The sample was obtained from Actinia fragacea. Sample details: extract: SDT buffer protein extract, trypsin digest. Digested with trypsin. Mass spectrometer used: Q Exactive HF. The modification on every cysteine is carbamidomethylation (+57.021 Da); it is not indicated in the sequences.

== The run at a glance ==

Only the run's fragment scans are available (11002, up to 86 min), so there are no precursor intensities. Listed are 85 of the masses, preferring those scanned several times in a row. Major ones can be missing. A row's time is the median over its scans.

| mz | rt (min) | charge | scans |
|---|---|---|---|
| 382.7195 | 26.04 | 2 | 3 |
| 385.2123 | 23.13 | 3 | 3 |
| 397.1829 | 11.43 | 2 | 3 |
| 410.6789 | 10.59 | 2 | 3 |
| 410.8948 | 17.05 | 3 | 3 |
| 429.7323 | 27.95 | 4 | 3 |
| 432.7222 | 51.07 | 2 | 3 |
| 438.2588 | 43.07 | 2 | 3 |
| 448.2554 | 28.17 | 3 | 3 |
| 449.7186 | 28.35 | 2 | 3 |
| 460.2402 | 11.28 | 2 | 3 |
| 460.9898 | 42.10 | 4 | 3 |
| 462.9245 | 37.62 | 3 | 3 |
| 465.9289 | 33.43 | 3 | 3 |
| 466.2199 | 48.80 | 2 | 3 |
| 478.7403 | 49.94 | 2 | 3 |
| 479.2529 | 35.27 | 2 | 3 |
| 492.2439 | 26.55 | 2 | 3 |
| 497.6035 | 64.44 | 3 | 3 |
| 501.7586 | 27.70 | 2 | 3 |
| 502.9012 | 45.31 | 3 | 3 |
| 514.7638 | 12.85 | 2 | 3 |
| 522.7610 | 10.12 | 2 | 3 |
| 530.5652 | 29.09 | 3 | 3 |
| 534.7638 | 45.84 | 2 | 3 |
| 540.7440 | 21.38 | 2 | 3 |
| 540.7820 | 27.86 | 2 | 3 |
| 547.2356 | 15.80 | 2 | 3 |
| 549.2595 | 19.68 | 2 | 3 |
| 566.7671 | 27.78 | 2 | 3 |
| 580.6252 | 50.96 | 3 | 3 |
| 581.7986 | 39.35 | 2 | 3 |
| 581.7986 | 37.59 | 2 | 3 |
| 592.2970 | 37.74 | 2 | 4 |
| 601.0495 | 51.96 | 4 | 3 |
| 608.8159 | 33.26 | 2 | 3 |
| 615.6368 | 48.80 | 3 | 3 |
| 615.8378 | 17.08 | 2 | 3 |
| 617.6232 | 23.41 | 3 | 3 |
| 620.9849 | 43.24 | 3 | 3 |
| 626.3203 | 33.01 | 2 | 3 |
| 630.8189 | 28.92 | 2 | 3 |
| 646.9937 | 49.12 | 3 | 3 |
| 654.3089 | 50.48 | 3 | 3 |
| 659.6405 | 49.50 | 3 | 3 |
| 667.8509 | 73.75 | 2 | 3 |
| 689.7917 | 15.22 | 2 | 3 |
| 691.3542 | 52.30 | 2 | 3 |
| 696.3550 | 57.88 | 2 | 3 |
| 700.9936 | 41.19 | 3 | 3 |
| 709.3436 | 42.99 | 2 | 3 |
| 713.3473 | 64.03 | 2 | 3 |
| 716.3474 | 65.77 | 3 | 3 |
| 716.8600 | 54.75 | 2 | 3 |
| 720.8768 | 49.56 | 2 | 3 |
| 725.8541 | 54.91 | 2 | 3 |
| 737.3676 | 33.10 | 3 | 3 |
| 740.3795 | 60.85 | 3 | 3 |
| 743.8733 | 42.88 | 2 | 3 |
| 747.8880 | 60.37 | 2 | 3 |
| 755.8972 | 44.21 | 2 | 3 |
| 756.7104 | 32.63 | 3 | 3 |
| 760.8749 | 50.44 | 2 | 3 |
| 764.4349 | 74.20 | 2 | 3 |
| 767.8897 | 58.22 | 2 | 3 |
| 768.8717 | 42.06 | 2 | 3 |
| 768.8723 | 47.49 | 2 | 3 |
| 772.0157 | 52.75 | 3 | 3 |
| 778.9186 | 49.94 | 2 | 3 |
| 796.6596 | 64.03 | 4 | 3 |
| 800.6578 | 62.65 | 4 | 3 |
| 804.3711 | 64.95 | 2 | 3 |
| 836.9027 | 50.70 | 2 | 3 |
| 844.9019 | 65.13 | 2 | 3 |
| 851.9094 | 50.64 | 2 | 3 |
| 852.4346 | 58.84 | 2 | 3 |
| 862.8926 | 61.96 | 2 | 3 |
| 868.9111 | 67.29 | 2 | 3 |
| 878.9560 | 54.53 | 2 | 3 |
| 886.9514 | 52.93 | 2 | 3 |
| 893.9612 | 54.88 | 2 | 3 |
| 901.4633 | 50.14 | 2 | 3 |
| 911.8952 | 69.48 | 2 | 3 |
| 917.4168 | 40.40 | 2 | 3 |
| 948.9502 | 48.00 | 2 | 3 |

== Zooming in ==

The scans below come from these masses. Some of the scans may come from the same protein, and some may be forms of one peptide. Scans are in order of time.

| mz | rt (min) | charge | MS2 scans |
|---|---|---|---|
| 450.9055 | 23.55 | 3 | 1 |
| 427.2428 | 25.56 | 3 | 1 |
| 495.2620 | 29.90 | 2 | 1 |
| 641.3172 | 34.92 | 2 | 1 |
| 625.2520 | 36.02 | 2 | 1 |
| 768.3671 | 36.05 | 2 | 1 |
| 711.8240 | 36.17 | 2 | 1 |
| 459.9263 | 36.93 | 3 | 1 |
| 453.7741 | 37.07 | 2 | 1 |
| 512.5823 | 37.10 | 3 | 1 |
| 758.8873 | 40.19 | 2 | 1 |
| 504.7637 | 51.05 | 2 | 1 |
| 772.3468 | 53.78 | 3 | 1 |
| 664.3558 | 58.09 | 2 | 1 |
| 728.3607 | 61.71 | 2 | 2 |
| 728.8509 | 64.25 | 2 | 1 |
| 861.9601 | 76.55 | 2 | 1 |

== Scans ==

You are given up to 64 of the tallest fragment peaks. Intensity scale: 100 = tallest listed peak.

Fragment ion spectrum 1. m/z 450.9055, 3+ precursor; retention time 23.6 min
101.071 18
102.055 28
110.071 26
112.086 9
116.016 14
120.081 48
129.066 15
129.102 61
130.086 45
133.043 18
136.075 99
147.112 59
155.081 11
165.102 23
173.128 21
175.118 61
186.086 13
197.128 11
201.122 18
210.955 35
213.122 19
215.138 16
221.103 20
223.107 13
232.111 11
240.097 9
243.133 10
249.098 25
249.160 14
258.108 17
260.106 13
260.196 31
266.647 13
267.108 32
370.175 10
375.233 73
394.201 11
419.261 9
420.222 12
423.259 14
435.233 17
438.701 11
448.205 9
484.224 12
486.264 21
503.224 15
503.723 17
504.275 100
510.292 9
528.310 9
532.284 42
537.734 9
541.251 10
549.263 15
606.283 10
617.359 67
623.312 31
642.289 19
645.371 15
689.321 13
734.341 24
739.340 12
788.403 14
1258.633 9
Leading candidate: KQYEGQLESLR, probability 0.99
From: Charged multivesicular body protein 5 (LOC116302441, A0A6P8ILD7, Actinia tenebrosa)
Peak identities: Q immonium at 101.071, E immonium at 102.055, R-NH3 immonium at 112.086, Y immonium at 136.075, y(1) at 175.118, y(3) at 375.233, b(3) at 420.222, y(4)-H2O at 486.264, y(4) at 504.275, b(4) at 549.263, b(5) at 606.283, y(5) at 617.359, b(6) at 734.341

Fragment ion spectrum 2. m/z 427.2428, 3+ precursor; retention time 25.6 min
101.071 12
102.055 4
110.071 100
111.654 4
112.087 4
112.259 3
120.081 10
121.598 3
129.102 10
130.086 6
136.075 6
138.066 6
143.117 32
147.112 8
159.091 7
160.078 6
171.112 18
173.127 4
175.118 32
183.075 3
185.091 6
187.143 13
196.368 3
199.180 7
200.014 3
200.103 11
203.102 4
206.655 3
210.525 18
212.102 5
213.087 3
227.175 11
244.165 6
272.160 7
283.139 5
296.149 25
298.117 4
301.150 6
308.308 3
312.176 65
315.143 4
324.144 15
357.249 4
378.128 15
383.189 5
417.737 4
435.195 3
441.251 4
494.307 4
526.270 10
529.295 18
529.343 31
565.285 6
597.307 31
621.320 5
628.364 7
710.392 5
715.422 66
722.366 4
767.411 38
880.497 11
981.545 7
Leading candidate: VAQTIGIAVDHR, probability 0.99
From: 60S ribosomal protein L13 (LOC116297837, A0A6P8I3C7, Actinia tenebrosa)
Peak identities: Q immonium at 101.071, H immonium at 110.071, R-NH3 immonium at 112.087, a(2) at 143.117, b(2) at 171.112, y(1) at 175.118, internal AQ at 200.103, internal TIG at 272.160, internal AQT-H2O at 283.139, internal AQT at 301.150, y(2) at 312.176, b(4)-NH3 at 383.189, y(4) at 526.270, y(5) at 597.307, y(6) at 710.392, y(7) at 767.411, y(8) at 880.497, y(9) at 981.545

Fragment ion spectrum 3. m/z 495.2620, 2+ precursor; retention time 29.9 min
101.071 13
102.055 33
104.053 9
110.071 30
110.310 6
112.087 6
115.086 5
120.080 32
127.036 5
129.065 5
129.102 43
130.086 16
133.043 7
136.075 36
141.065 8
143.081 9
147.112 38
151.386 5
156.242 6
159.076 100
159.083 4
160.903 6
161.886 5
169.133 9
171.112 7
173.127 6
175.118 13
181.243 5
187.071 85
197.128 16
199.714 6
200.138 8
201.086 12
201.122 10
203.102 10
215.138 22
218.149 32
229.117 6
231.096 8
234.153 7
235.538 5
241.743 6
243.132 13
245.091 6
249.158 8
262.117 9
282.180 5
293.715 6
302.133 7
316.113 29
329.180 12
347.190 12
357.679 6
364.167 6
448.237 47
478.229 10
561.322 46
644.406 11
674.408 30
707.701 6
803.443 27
Leading candidate: DAELLTEAK, probability 0.99
From: Dystrophin-like (LOC116295253, A0A6P8HTY3, Actinia tenebrosa)
Peak identities: E immonium at 102.055, y(1)-H2O at 129.102, y(1)-NH3 at 130.086, y(1) at 147.112, a(2) at 159.076, b(2) at 187.071, internal LT-H2O at 197.128, y(2)-H2O at 200.138, internal AE at 201.086, y(2)-NH3 at 201.122, internal TE-CO at 203.102, internal LT at 215.138, y(2) at 218.149, internal TE at 231.096, internal EL at 243.132, internal TEA at 302.133, b(3) at 316.113, y(3)-H2O at 329.180, y(3) at 347.190, y(4) at 448.237, y(5) at 561.322, y(6) at 674.408, y(7) at 803.443

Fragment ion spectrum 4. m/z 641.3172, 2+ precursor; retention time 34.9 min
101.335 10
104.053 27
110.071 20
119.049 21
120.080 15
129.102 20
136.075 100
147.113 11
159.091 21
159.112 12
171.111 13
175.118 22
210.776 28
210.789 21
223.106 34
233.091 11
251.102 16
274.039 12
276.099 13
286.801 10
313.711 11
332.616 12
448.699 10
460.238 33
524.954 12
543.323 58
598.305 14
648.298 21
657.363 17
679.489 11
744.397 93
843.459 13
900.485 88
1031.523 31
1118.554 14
Leading candidate: YSMGVSNPSALR, probability 0.99
From: vesicle-fusing ATPase (LOC116302752, A0A6P8IMB3, Actinia tenebrosa)
Peak identities: M immonium at 104.053, Y immonium at 136.075, y(1) at 175.118, a(2) at 223.106, b(2)-H2O at 233.091, b(2) at 251.102, internal SMG at 276.099, y(5) at 543.323, y(6) at 657.363, y(7) at 744.397, y(8) at 843.459, y(9) at 900.485, y(10) at 1031.523, y(11) at 1118.554

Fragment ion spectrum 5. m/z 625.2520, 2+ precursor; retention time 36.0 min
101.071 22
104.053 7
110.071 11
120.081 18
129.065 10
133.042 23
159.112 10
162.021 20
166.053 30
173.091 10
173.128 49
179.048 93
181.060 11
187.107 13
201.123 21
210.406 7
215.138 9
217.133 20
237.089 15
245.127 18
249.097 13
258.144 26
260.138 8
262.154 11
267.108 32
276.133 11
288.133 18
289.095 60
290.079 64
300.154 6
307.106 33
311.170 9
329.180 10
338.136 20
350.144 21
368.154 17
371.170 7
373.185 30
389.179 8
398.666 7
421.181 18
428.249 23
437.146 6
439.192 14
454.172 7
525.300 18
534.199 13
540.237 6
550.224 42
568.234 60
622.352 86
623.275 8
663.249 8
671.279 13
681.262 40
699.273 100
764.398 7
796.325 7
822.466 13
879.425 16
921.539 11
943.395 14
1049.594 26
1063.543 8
Leading candidate: EHTAEMPFQC, probability 0.99
From: ZP domain-containing protein-like (LOC116301744, A0A6P8IIX3, Actinia tenebrosa)
Peak identities: Q immonium at 101.071, M immonium at 104.053, H immonium at 110.071, F immonium at 120.081, C(cam) immonium at 133.042, internal TA at 173.091, y(1) at 179.048, internal PF-CO at 217.133, internal PF at 245.127, b(2)-H2O at 249.097, b(2) at 267.108, internal FQ at 276.133, y(2)-H2O at 289.095, y(2)-NH3 at 290.079, y(2) at 307.106, b(6)++ at 350.144, b(3) at 368.154, internal PFQ at 373.185, b(7)++ at 398.666, b(4)-H2O at 421.181, y(3)-NH3 at 437.146, b(4) at 439.192, y(3) at 454.172, y(4)-NH3 at 534.199, a(5) at 540.237, b(5)-H2O at 550.224, b(5) at 568.234, a(6) at 671.279, b(6)-H2O at 681.262, b(6) at 699.273, b(7) at 796.325, b(8) at 943.395

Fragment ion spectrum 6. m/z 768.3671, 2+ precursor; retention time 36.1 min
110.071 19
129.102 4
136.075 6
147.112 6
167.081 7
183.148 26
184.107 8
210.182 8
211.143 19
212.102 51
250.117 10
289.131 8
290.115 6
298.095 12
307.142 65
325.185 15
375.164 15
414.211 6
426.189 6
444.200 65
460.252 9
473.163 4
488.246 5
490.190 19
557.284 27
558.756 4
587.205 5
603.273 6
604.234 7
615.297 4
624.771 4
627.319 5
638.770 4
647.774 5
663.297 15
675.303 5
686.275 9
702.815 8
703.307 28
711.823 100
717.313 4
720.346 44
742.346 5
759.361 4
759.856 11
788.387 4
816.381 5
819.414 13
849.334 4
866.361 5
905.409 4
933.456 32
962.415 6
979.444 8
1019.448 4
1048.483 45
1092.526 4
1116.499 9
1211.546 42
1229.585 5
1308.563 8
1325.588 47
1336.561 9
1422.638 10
Leading candidate: LPNYDNVYLHCK, probability 0.99
From: ZP domain-containing protein-like (LOC116301744, A0A6P8IIX3, Actinia tenebrosa)
Peak identities: H immonium at 110.071, y(1)-H2O at 129.102, Y immonium at 136.075, y(1) at 147.112, a(2) at 183.148, internal PN-CO at 184.107, b(2) at 211.143, internal PN at 212.102, y(2)-H2O at 289.131, y(2)-NH3 at 290.115, internal HC at 298.095, y(2) at 307.142, b(3) at 325.185, internal PNY at 375.164, internal YLH at 414.211, y(3)-H2O at 426.189, y(3) at 444.200, a(4) at 460.252, b(4) at 488.246, internal PNYD at 490.190, y(4) at 557.284, b(5) at 603.273, internal PNYDN at 604.234, b(10)++ at 615.297, y(10)++ at 663.297, y(11)-H2O++ at 702.815, y(11)-NH3++ at 703.307, y(11)++ at 711.823, b(6) at 717.313, y(5) at 720.346, p-H2O++ at 759.361, p-NH3++ at 759.856, a(7) at 788.387, b(7) at 816.381, y(6) at 819.414, y(7) at 933.456, b(8)-NH3 at 962.415, b(8) at 979.444, y(8) at 1048.483, b(9) at 1092.526, y(9) at 1211.546, b(10) at 1229.585, y(10)-NH3 at 1308.563, y(10) at 1325.588, y(11) at 1422.638

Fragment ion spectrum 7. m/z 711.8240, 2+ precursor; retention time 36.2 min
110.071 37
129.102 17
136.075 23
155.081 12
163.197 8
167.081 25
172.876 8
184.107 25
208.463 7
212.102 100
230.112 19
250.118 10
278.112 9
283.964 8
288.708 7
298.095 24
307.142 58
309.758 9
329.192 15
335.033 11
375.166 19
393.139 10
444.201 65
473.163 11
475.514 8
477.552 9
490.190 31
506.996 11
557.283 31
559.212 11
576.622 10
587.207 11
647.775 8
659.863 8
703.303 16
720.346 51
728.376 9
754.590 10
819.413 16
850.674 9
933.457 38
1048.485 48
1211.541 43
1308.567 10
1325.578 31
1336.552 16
Compared with scan 6, this peptide measures about 113.09 Da lighter. Shared peaks include that scan's y(3), y(4), y(5), y(6), y(7), y(8), y(9) and y(10). Moved by the same mass: scan 6's b(3) to 212.102 (b(2) here), b(4) to 375.166 (b(3) here), b(5) to 490.190 (b(4) here), b(7) to 703.303 (b(6) here).
Leading candidate: PNYDNVYLHCK, probability 0.99
From: ZP domain-containing protein-like (LOC116301744, A0A6P8IIX3, Actinia tenebrosa)
Peak identities: H immonium at 110.071, y(1)-H2O at 129.102, Y immonium at 136.075, a(2) at 184.107, b(2) at 212.102, internal NY-CO at 250.118, internal NY at 278.112, internal HC at 298.095, y(2) at 307.142, b(3) at 375.166, internal NYD at 393.139, y(3) at 444.201, b(4)-NH3 at 473.163, b(4) at 490.190, y(4) at 557.283, b(5)-NH3 at 587.207, b(6) at 703.303, y(5) at 720.346, y(6) at 819.413, y(7) at 933.457, y(8) at 1048.485, y(9) at 1211.541, y(10)-NH3 at 1308.567, y(10) at 1325.578

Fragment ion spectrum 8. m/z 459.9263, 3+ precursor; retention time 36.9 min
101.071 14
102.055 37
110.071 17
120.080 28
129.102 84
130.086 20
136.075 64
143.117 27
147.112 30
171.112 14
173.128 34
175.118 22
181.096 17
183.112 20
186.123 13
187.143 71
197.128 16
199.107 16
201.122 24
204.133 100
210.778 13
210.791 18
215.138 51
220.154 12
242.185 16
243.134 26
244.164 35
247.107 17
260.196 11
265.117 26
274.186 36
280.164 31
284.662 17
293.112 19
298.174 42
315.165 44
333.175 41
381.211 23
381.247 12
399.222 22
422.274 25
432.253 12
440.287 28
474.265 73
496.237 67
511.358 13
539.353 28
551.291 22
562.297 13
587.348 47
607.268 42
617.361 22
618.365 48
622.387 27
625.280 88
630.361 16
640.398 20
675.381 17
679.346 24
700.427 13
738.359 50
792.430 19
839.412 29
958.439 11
Leading candidate: KLPTVTLEYEGK, probability 0.99
From: Chloride intracellular channel exc-4-like (LOC116305270, A0A6P8IYY3, Actinia tenebrosa)
Peak identities: E immonium at 102.055, y(1)-H2O at 129.102, y(1)-NH3 at 130.086, Y immonium at 136.075, y(1) at 147.112, y(2)-H2O at 186.123, y(2) at 204.133, b(2) at 242.185, internal PTV-H2O at 280.164, internal PTV at 298.174, y(3)-H2O at 315.165, y(3) at 333.175, internal PTVT at 399.222, b(4)-H2O at 422.274, b(4) at 440.287, y(4) at 496.237, a(5) at 511.358, b(5) at 539.353, y(5)-H2O at 607.268, b(6)-H2O at 622.387, y(5) at 625.280, b(6) at 640.398, y(6) at 738.359, y(7) at 839.412

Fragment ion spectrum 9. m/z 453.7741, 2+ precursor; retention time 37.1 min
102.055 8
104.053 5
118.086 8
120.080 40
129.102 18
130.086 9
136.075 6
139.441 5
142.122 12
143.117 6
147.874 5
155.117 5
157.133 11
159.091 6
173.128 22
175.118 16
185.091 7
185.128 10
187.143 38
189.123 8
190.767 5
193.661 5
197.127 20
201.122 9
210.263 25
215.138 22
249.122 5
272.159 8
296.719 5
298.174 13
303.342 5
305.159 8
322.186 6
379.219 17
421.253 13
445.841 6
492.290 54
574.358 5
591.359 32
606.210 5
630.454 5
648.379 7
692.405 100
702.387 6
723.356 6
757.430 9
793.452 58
Leading candidate: ITTVAVFR, probability 0.99
From: Di-N-acetylchitobiase (LOC116293825, A0A6P8HN95, Actinia tenebrosa)
Peak identities: F immonium at 120.080, internal TV-CO at 173.128, y(1) at 175.118, a(2) at 187.143, b(2)-H2O at 197.127, internal TV at 201.122, b(2) at 215.138, internal TVA at 272.159, b(3)-H2O at 298.174, y(2)-NH3 at 305.159, y(2) at 322.186, y(3) at 421.253, y(4) at 492.290, y(5) at 591.359, y(6) at 692.405, y(7) at 793.452

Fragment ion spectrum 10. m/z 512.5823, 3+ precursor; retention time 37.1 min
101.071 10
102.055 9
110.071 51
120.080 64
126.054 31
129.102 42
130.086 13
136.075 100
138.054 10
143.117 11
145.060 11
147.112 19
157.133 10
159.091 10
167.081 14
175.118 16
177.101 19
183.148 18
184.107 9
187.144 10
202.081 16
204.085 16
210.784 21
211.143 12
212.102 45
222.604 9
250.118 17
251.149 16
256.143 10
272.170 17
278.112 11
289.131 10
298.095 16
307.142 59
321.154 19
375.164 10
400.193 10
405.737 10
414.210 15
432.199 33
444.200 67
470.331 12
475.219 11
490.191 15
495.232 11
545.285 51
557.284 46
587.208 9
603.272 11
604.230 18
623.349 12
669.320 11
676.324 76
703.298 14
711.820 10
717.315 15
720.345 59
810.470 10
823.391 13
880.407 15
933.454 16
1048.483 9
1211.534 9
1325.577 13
Same neutral mass as scan 6, at another charge. The peaks in common include that scan's y(3), y(4), y(5), y(7), y(8), y(9), y(10) and y(11)++.
Leading candidate: LPNYDNVYLHCK, probability 0.99
From: ZP domain-containing protein-like (LOC116301744, A0A6P8IIX3, Actinia tenebrosa)
Peak identities: H immonium at 110.071, y(1)-H2O at 129.102, y(1)-NH3 at 130.086, Y immonium at 136.075, y(1) at 147.112, a(2) at 183.148, b(2) at 211.143, y(3)++ at 222.604, y(2)-H2O at 289.131, y(2) at 307.142, internal PNY at 375.164, internal YLH at 414.210, y(3) at 444.200, internal PNYD at 490.191, y(4) at 557.284, b(5) at 603.272, internal PNYDN at 604.230, internal PNYDNV at 703.298, y(11)++ at 711.820, b(6) at 717.315, y(5) at 720.345, y(7) at 933.454, y(8) at 1048.483, y(9) at 1211.534, y(10) at 1325.577

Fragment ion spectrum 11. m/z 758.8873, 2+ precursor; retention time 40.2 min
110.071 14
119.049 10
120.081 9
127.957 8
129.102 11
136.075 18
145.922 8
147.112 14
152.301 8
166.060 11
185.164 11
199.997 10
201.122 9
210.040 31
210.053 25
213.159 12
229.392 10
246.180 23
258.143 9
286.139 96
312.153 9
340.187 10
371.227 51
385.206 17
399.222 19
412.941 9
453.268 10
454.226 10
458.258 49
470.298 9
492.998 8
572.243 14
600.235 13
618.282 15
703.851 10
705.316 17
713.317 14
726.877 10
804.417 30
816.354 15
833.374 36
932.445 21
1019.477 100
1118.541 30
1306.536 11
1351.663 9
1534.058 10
Leading candidate: LGDIVSVQSCPDVK, probability 0.99
From: vesicle-fusing ATPase (LOC116302752, A0A6P8IMB3, Actinia tenebrosa)
Peak identities: y(1)-H2O at 129.102, y(1) at 147.112, internal IV-CO at 185.164, internal IV at 213.159, y(2) at 246.180, a(3) at 258.143, b(3) at 286.139, internal PDV at 312.153, a(4) at 371.227, internal GDIV at 385.206, b(4) at 399.222, y(4) at 458.258, y(5) at 618.282, y(6) at 705.316, y(7)-NH3 at 816.354, y(7) at 833.374, y(8) at 932.445, y(9) at 1019.477, y(10) at 1118.541

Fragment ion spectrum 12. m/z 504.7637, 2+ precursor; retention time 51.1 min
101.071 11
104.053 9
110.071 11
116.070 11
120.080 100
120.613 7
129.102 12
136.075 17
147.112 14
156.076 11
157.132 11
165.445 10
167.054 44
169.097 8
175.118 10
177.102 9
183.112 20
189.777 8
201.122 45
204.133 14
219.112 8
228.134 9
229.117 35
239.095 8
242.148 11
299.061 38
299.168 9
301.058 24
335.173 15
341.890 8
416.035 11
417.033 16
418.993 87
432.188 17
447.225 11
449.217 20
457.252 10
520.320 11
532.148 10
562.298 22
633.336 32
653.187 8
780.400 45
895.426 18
Leading candidate: LDFALNMGK, probability 0.99
From: Pyruvate kinase (LOC116300021, A0A6P8I9C5, Actinia tenebrosa)
Peak identities: M immonium at 104.053, F immonium at 120.080, y(1)-H2O at 129.102, y(1) at 147.112, a(2) at 201.122, y(2) at 204.133, internal FA at 219.112, internal LN at 228.134, b(2) at 229.117, internal ALN at 299.168, y(3) at 335.173, y(4)-NH3 at 432.188, b(4) at 447.225, y(4) at 449.217, y(5) at 562.298, y(6) at 633.336, y(7) at 780.400, y(8) at 895.426

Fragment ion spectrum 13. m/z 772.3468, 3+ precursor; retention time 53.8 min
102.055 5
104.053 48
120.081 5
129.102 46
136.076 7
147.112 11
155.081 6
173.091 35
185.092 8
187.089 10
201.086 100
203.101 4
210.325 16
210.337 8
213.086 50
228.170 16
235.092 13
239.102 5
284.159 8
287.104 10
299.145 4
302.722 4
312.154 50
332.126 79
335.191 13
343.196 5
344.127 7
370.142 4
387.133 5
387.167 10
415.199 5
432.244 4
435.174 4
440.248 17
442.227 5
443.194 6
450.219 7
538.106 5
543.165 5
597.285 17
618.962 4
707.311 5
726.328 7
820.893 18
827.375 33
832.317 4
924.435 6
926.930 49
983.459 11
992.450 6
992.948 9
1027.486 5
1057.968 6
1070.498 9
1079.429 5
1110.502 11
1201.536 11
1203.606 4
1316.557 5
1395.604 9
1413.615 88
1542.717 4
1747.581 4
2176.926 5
Leading candidate: unassigned

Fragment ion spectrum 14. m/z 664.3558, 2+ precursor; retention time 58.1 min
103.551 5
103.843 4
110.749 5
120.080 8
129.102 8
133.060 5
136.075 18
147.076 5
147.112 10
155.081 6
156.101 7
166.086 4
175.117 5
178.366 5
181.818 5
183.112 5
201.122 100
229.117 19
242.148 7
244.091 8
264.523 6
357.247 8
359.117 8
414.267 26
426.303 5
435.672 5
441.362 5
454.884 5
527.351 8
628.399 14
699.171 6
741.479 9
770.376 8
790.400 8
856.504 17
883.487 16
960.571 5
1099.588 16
Leading candidate: DIDQDLTLGPIK, probability 0.99
From: ZP domain-containing protein-like (LOC116301744, A0A6P8IIX3, Actinia tenebrosa)
Peak identities: y(1)-H2O at 129.102, y(1) at 147.112, internal GP at 155.081, a(2) at 201.122, b(2) at 229.117, internal DQ at 244.091, y(3) at 357.247, internal DQD at 359.117, y(4) at 414.267, y(5) at 527.351, y(6) at 628.399, y(7) at 741.479, y(8) at 856.504, y(10) at 1099.588

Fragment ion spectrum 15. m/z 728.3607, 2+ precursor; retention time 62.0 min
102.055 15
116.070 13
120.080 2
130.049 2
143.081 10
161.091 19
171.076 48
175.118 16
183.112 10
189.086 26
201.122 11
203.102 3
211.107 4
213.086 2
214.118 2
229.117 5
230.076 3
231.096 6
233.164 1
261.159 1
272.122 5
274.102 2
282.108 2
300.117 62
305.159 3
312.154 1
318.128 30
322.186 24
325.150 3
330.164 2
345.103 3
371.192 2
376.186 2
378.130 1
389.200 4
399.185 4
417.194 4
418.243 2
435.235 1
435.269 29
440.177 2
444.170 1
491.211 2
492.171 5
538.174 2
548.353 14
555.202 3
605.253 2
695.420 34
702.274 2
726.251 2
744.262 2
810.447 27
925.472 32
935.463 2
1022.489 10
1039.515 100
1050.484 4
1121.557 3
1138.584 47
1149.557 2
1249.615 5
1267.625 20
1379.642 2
Leading candidate: STEVNDDFIIFR, probability 0.99
From: ZP domain-containing protein-like (LOC116301744, A0A6P8IIX3, Actinia tenebrosa)
Peak identities: E immonium at 102.055, F immonium at 120.080, a(2) at 161.091, b(2)-H2O at 171.076, y(1) at 175.118, b(2) at 189.086, internal EV-CO at 201.122, internal TE-CO at 203.102, internal EV-H2O at 211.107, internal TE-H2O at 213.086, internal VN at 214.118, internal EV at 229.117, internal ND at 230.076, internal TE at 231.096, internal FI-CO at 233.164, internal FI at 261.159, b(3)-H2O at 300.117, y(2)-NH3 at 305.159, internal TEV-H2O at 312.154, b(3) at 318.128, y(2) at 322.186, internal TEV at 330.164, internal NDD at 345.103, internal DFI at 376.186, internal DDF at 378.130, a(4) at 389.200, b(4)-H2O at 399.185, b(4) at 417.194, y(3)-NH3 at 418.243, y(3) at 435.269, internal VNDD at 444.170, internal DDFI at 491.211, internal NDDF at 492.171, y(4) at 548.353, y(5) at 695.420, b(7)-NH3 at 744.262, y(6) at 810.447, y(7) at 925.472, y(8)-NH3 at 1022.489, y(8) at 1039.515, y(9)-NH3 at 1121.557, y(9) at 1138.584, y(10)-H2O at 1249.615, y(10) at 1267.625

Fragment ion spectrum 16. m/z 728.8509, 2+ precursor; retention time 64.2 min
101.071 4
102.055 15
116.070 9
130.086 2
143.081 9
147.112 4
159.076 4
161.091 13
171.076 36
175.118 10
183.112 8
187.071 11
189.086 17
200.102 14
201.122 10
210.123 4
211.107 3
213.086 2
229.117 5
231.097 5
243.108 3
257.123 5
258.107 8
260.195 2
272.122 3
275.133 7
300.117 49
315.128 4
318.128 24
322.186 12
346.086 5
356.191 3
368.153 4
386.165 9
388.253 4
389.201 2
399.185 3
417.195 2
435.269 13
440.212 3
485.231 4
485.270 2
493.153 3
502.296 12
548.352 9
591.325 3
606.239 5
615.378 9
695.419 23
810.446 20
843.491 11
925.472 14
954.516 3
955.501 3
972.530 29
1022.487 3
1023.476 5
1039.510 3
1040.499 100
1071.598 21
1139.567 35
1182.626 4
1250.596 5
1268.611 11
Against scan 15, the neutral mass is about 0.98 Da heavier. Recurring here: that scan's b(4), y(1), y(2), y(3), y(4), y(5), y(6) and y(7). Moved by the same mass: that scan's y(8) to 1040.499, y(9) to 1139.567, y(10) to 1268.611.
Leading candidate: STEVN[Deamidated]DDFIIFR, probability 0.99
From: ZP domain-containing protein-like (LOC116301744, A0A6P8IIX3, Actinia tenebrosa)
Peak identities: E immonium at 102.055, a(2) at 161.091, b(2)-H2O at 171.076, y(1) at 175.118, b(2) at 189.086, internal EV-CO at 201.122, internal EV-H2O at 211.107, internal TE-H2O at 213.086, internal EV at 229.117, internal TE at 231.097, b(3)-H2O at 300.117, b(3) at 318.128, y(2) at 322.186, internal N[Deamidated]DD at 346.086, a(4) at 389.201, b(4)-H2O at 399.185, b(4) at 417.195, y(3) at 435.269, internal N[Deamidated]DDF at 493.153, y(4) at 548.352, y(5) at 695.419, y(6) at 810.446, y(7) at 925.472, y(8)-H2O at 1022.487, y(8)-NH3 at 1023.476, y(8) at 1040.499, y(9) at 1139.567, y(10)-H2O at 1250.596, y(10) at 1268.611

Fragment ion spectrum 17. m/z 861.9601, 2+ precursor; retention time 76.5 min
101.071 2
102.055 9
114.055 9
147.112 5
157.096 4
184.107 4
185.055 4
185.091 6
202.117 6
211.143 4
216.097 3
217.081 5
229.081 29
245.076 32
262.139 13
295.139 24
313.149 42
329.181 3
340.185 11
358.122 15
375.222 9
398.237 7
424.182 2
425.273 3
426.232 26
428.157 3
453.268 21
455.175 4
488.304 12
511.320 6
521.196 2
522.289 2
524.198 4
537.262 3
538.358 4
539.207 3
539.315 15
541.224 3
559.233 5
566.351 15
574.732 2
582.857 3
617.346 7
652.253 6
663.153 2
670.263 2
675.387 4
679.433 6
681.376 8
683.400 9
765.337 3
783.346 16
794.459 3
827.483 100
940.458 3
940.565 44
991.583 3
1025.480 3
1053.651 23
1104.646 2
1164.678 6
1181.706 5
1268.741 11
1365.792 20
Leading candidate: [Acetyl]-ADEPSQLLPLELIDK, probability 0.99
From: U6 snRNA-associated Sm-like protein LSm5 (LOC116305989, A0A6P8J2I2, Actinia tenebrosa)
Peak identities: Q immonium at 101.071, E immonium at 102.055, b(1) at 114.055, y(1) at 147.112, internal PS-CO at 157.096, internal PS at 185.091, internal LP at 211.143, internal SQ at 216.097, internal DE-CO at 217.081, b(2) at 229.081, internal DE at 245.076, y(2) at 262.139, internal PSQ-H2O at 295.139, internal PSQ at 313.149, internal SQL at 329.181, internal PLE at 340.185, b(3) at 358.122, y(3) at 375.222, internal PSQL at 426.232, internal LPLE at 453.268, b(4) at 455.175, y(4) at 488.304, b(5)-H2O at 524.198, internal PSQLL at 539.315, internal PLELI at 566.351, y(5) at 617.346, b(6)-H2O at 652.253, b(6) at 670.263, internal PLELID at 681.376, y(12)++ at 683.400, b(7)-H2O at 765.337, b(7) at 783.346, y(7) at 827.483, y(8) at 940.565, y(9) at 1053.651, y(10)-NH3 at 1164.678, y(10) at 1181.706, y(11) at 1268.741, y(12) at 1365.792

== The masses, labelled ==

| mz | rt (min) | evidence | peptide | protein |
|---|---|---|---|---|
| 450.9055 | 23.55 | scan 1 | KQYEGQLESLR | Charged multivesicular body protein 5 (A0A6P8ILD7) |
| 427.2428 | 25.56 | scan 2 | VAQTIGIAVDHR | 60S ribosomal protein L13 (A0A6P8I3C7) |
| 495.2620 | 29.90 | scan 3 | DAELLTEAK | Dystrophin-like (A0A6P8HTY3) |
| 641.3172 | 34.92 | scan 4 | YSMGVSNPSALR | vesicle-fusing ATPase (A0A6P8IMB3) |
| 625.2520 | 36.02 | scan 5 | EHTAEMPFQC | ZP domain-containing protein-like (A0A6P8IIX3) |
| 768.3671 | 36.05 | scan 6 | LPNYDNVYLHCK | ZP domain-containing protein-like (A0A6P8IIX3) |
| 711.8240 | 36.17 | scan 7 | PNYDNVYLHCK | ZP domain-containing protein-like (A0A6P8IIX3) |
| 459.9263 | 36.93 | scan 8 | KLPTVTLEYEGK | Chloride intracellular channel exc-4-like (A0A6P8IYY3) |
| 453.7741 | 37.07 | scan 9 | ITTVAVFR | Di-N-acetylchitobiase (A0A6P8HN95) |
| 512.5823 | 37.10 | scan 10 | LPNYDNVYLHCK | ZP domain-containing protein-like (A0A6P8IIX3) |
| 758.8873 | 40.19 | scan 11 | LGDIVSVQSCPDVK | vesicle-fusing ATPase (A0A6P8IMB3) |
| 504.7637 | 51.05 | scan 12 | LDFALNMGK | Pyruvate kinase (A0A6P8I9C5) |
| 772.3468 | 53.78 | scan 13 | unlabelled | - |
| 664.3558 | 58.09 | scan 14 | DIDQDLTLGPIK | ZP domain-containing protein-like (A0A6P8IIX3) |
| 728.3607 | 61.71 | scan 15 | STEVNDDFIIFR | ZP domain-containing protein-like (A0A6P8IIX3) |
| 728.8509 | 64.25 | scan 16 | STEVN[Deamidated]DDFIIFR | ZP domain-containing protein-like (A0A6P8IIX3) |
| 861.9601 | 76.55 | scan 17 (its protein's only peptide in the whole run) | [Acetyl]-ADEPSQLLPLELIDK | U6 snRNA-associated Sm-like protein LSm5 (A0A6P8J2I2) (rests on one peptide) |

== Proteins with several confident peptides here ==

- Scans 4 and 11: 2 peptides of vesicle-fusing ATPase (LOC116302752, A0A6P8IMB3, Actinia tenebrosa). These scans cover residues 91-104 and 449-460 of its 806 residues.
- Scans 5, 6, 7, 10, 14, 15 and 16: 5 peptides of ZP domain-containing protein-like (LOC116301744, A0A6P8IIX3, Actinia tenebrosa). These scans cover residues 76-87, 128-137, 260-271 and 307-318 of its 379 residues.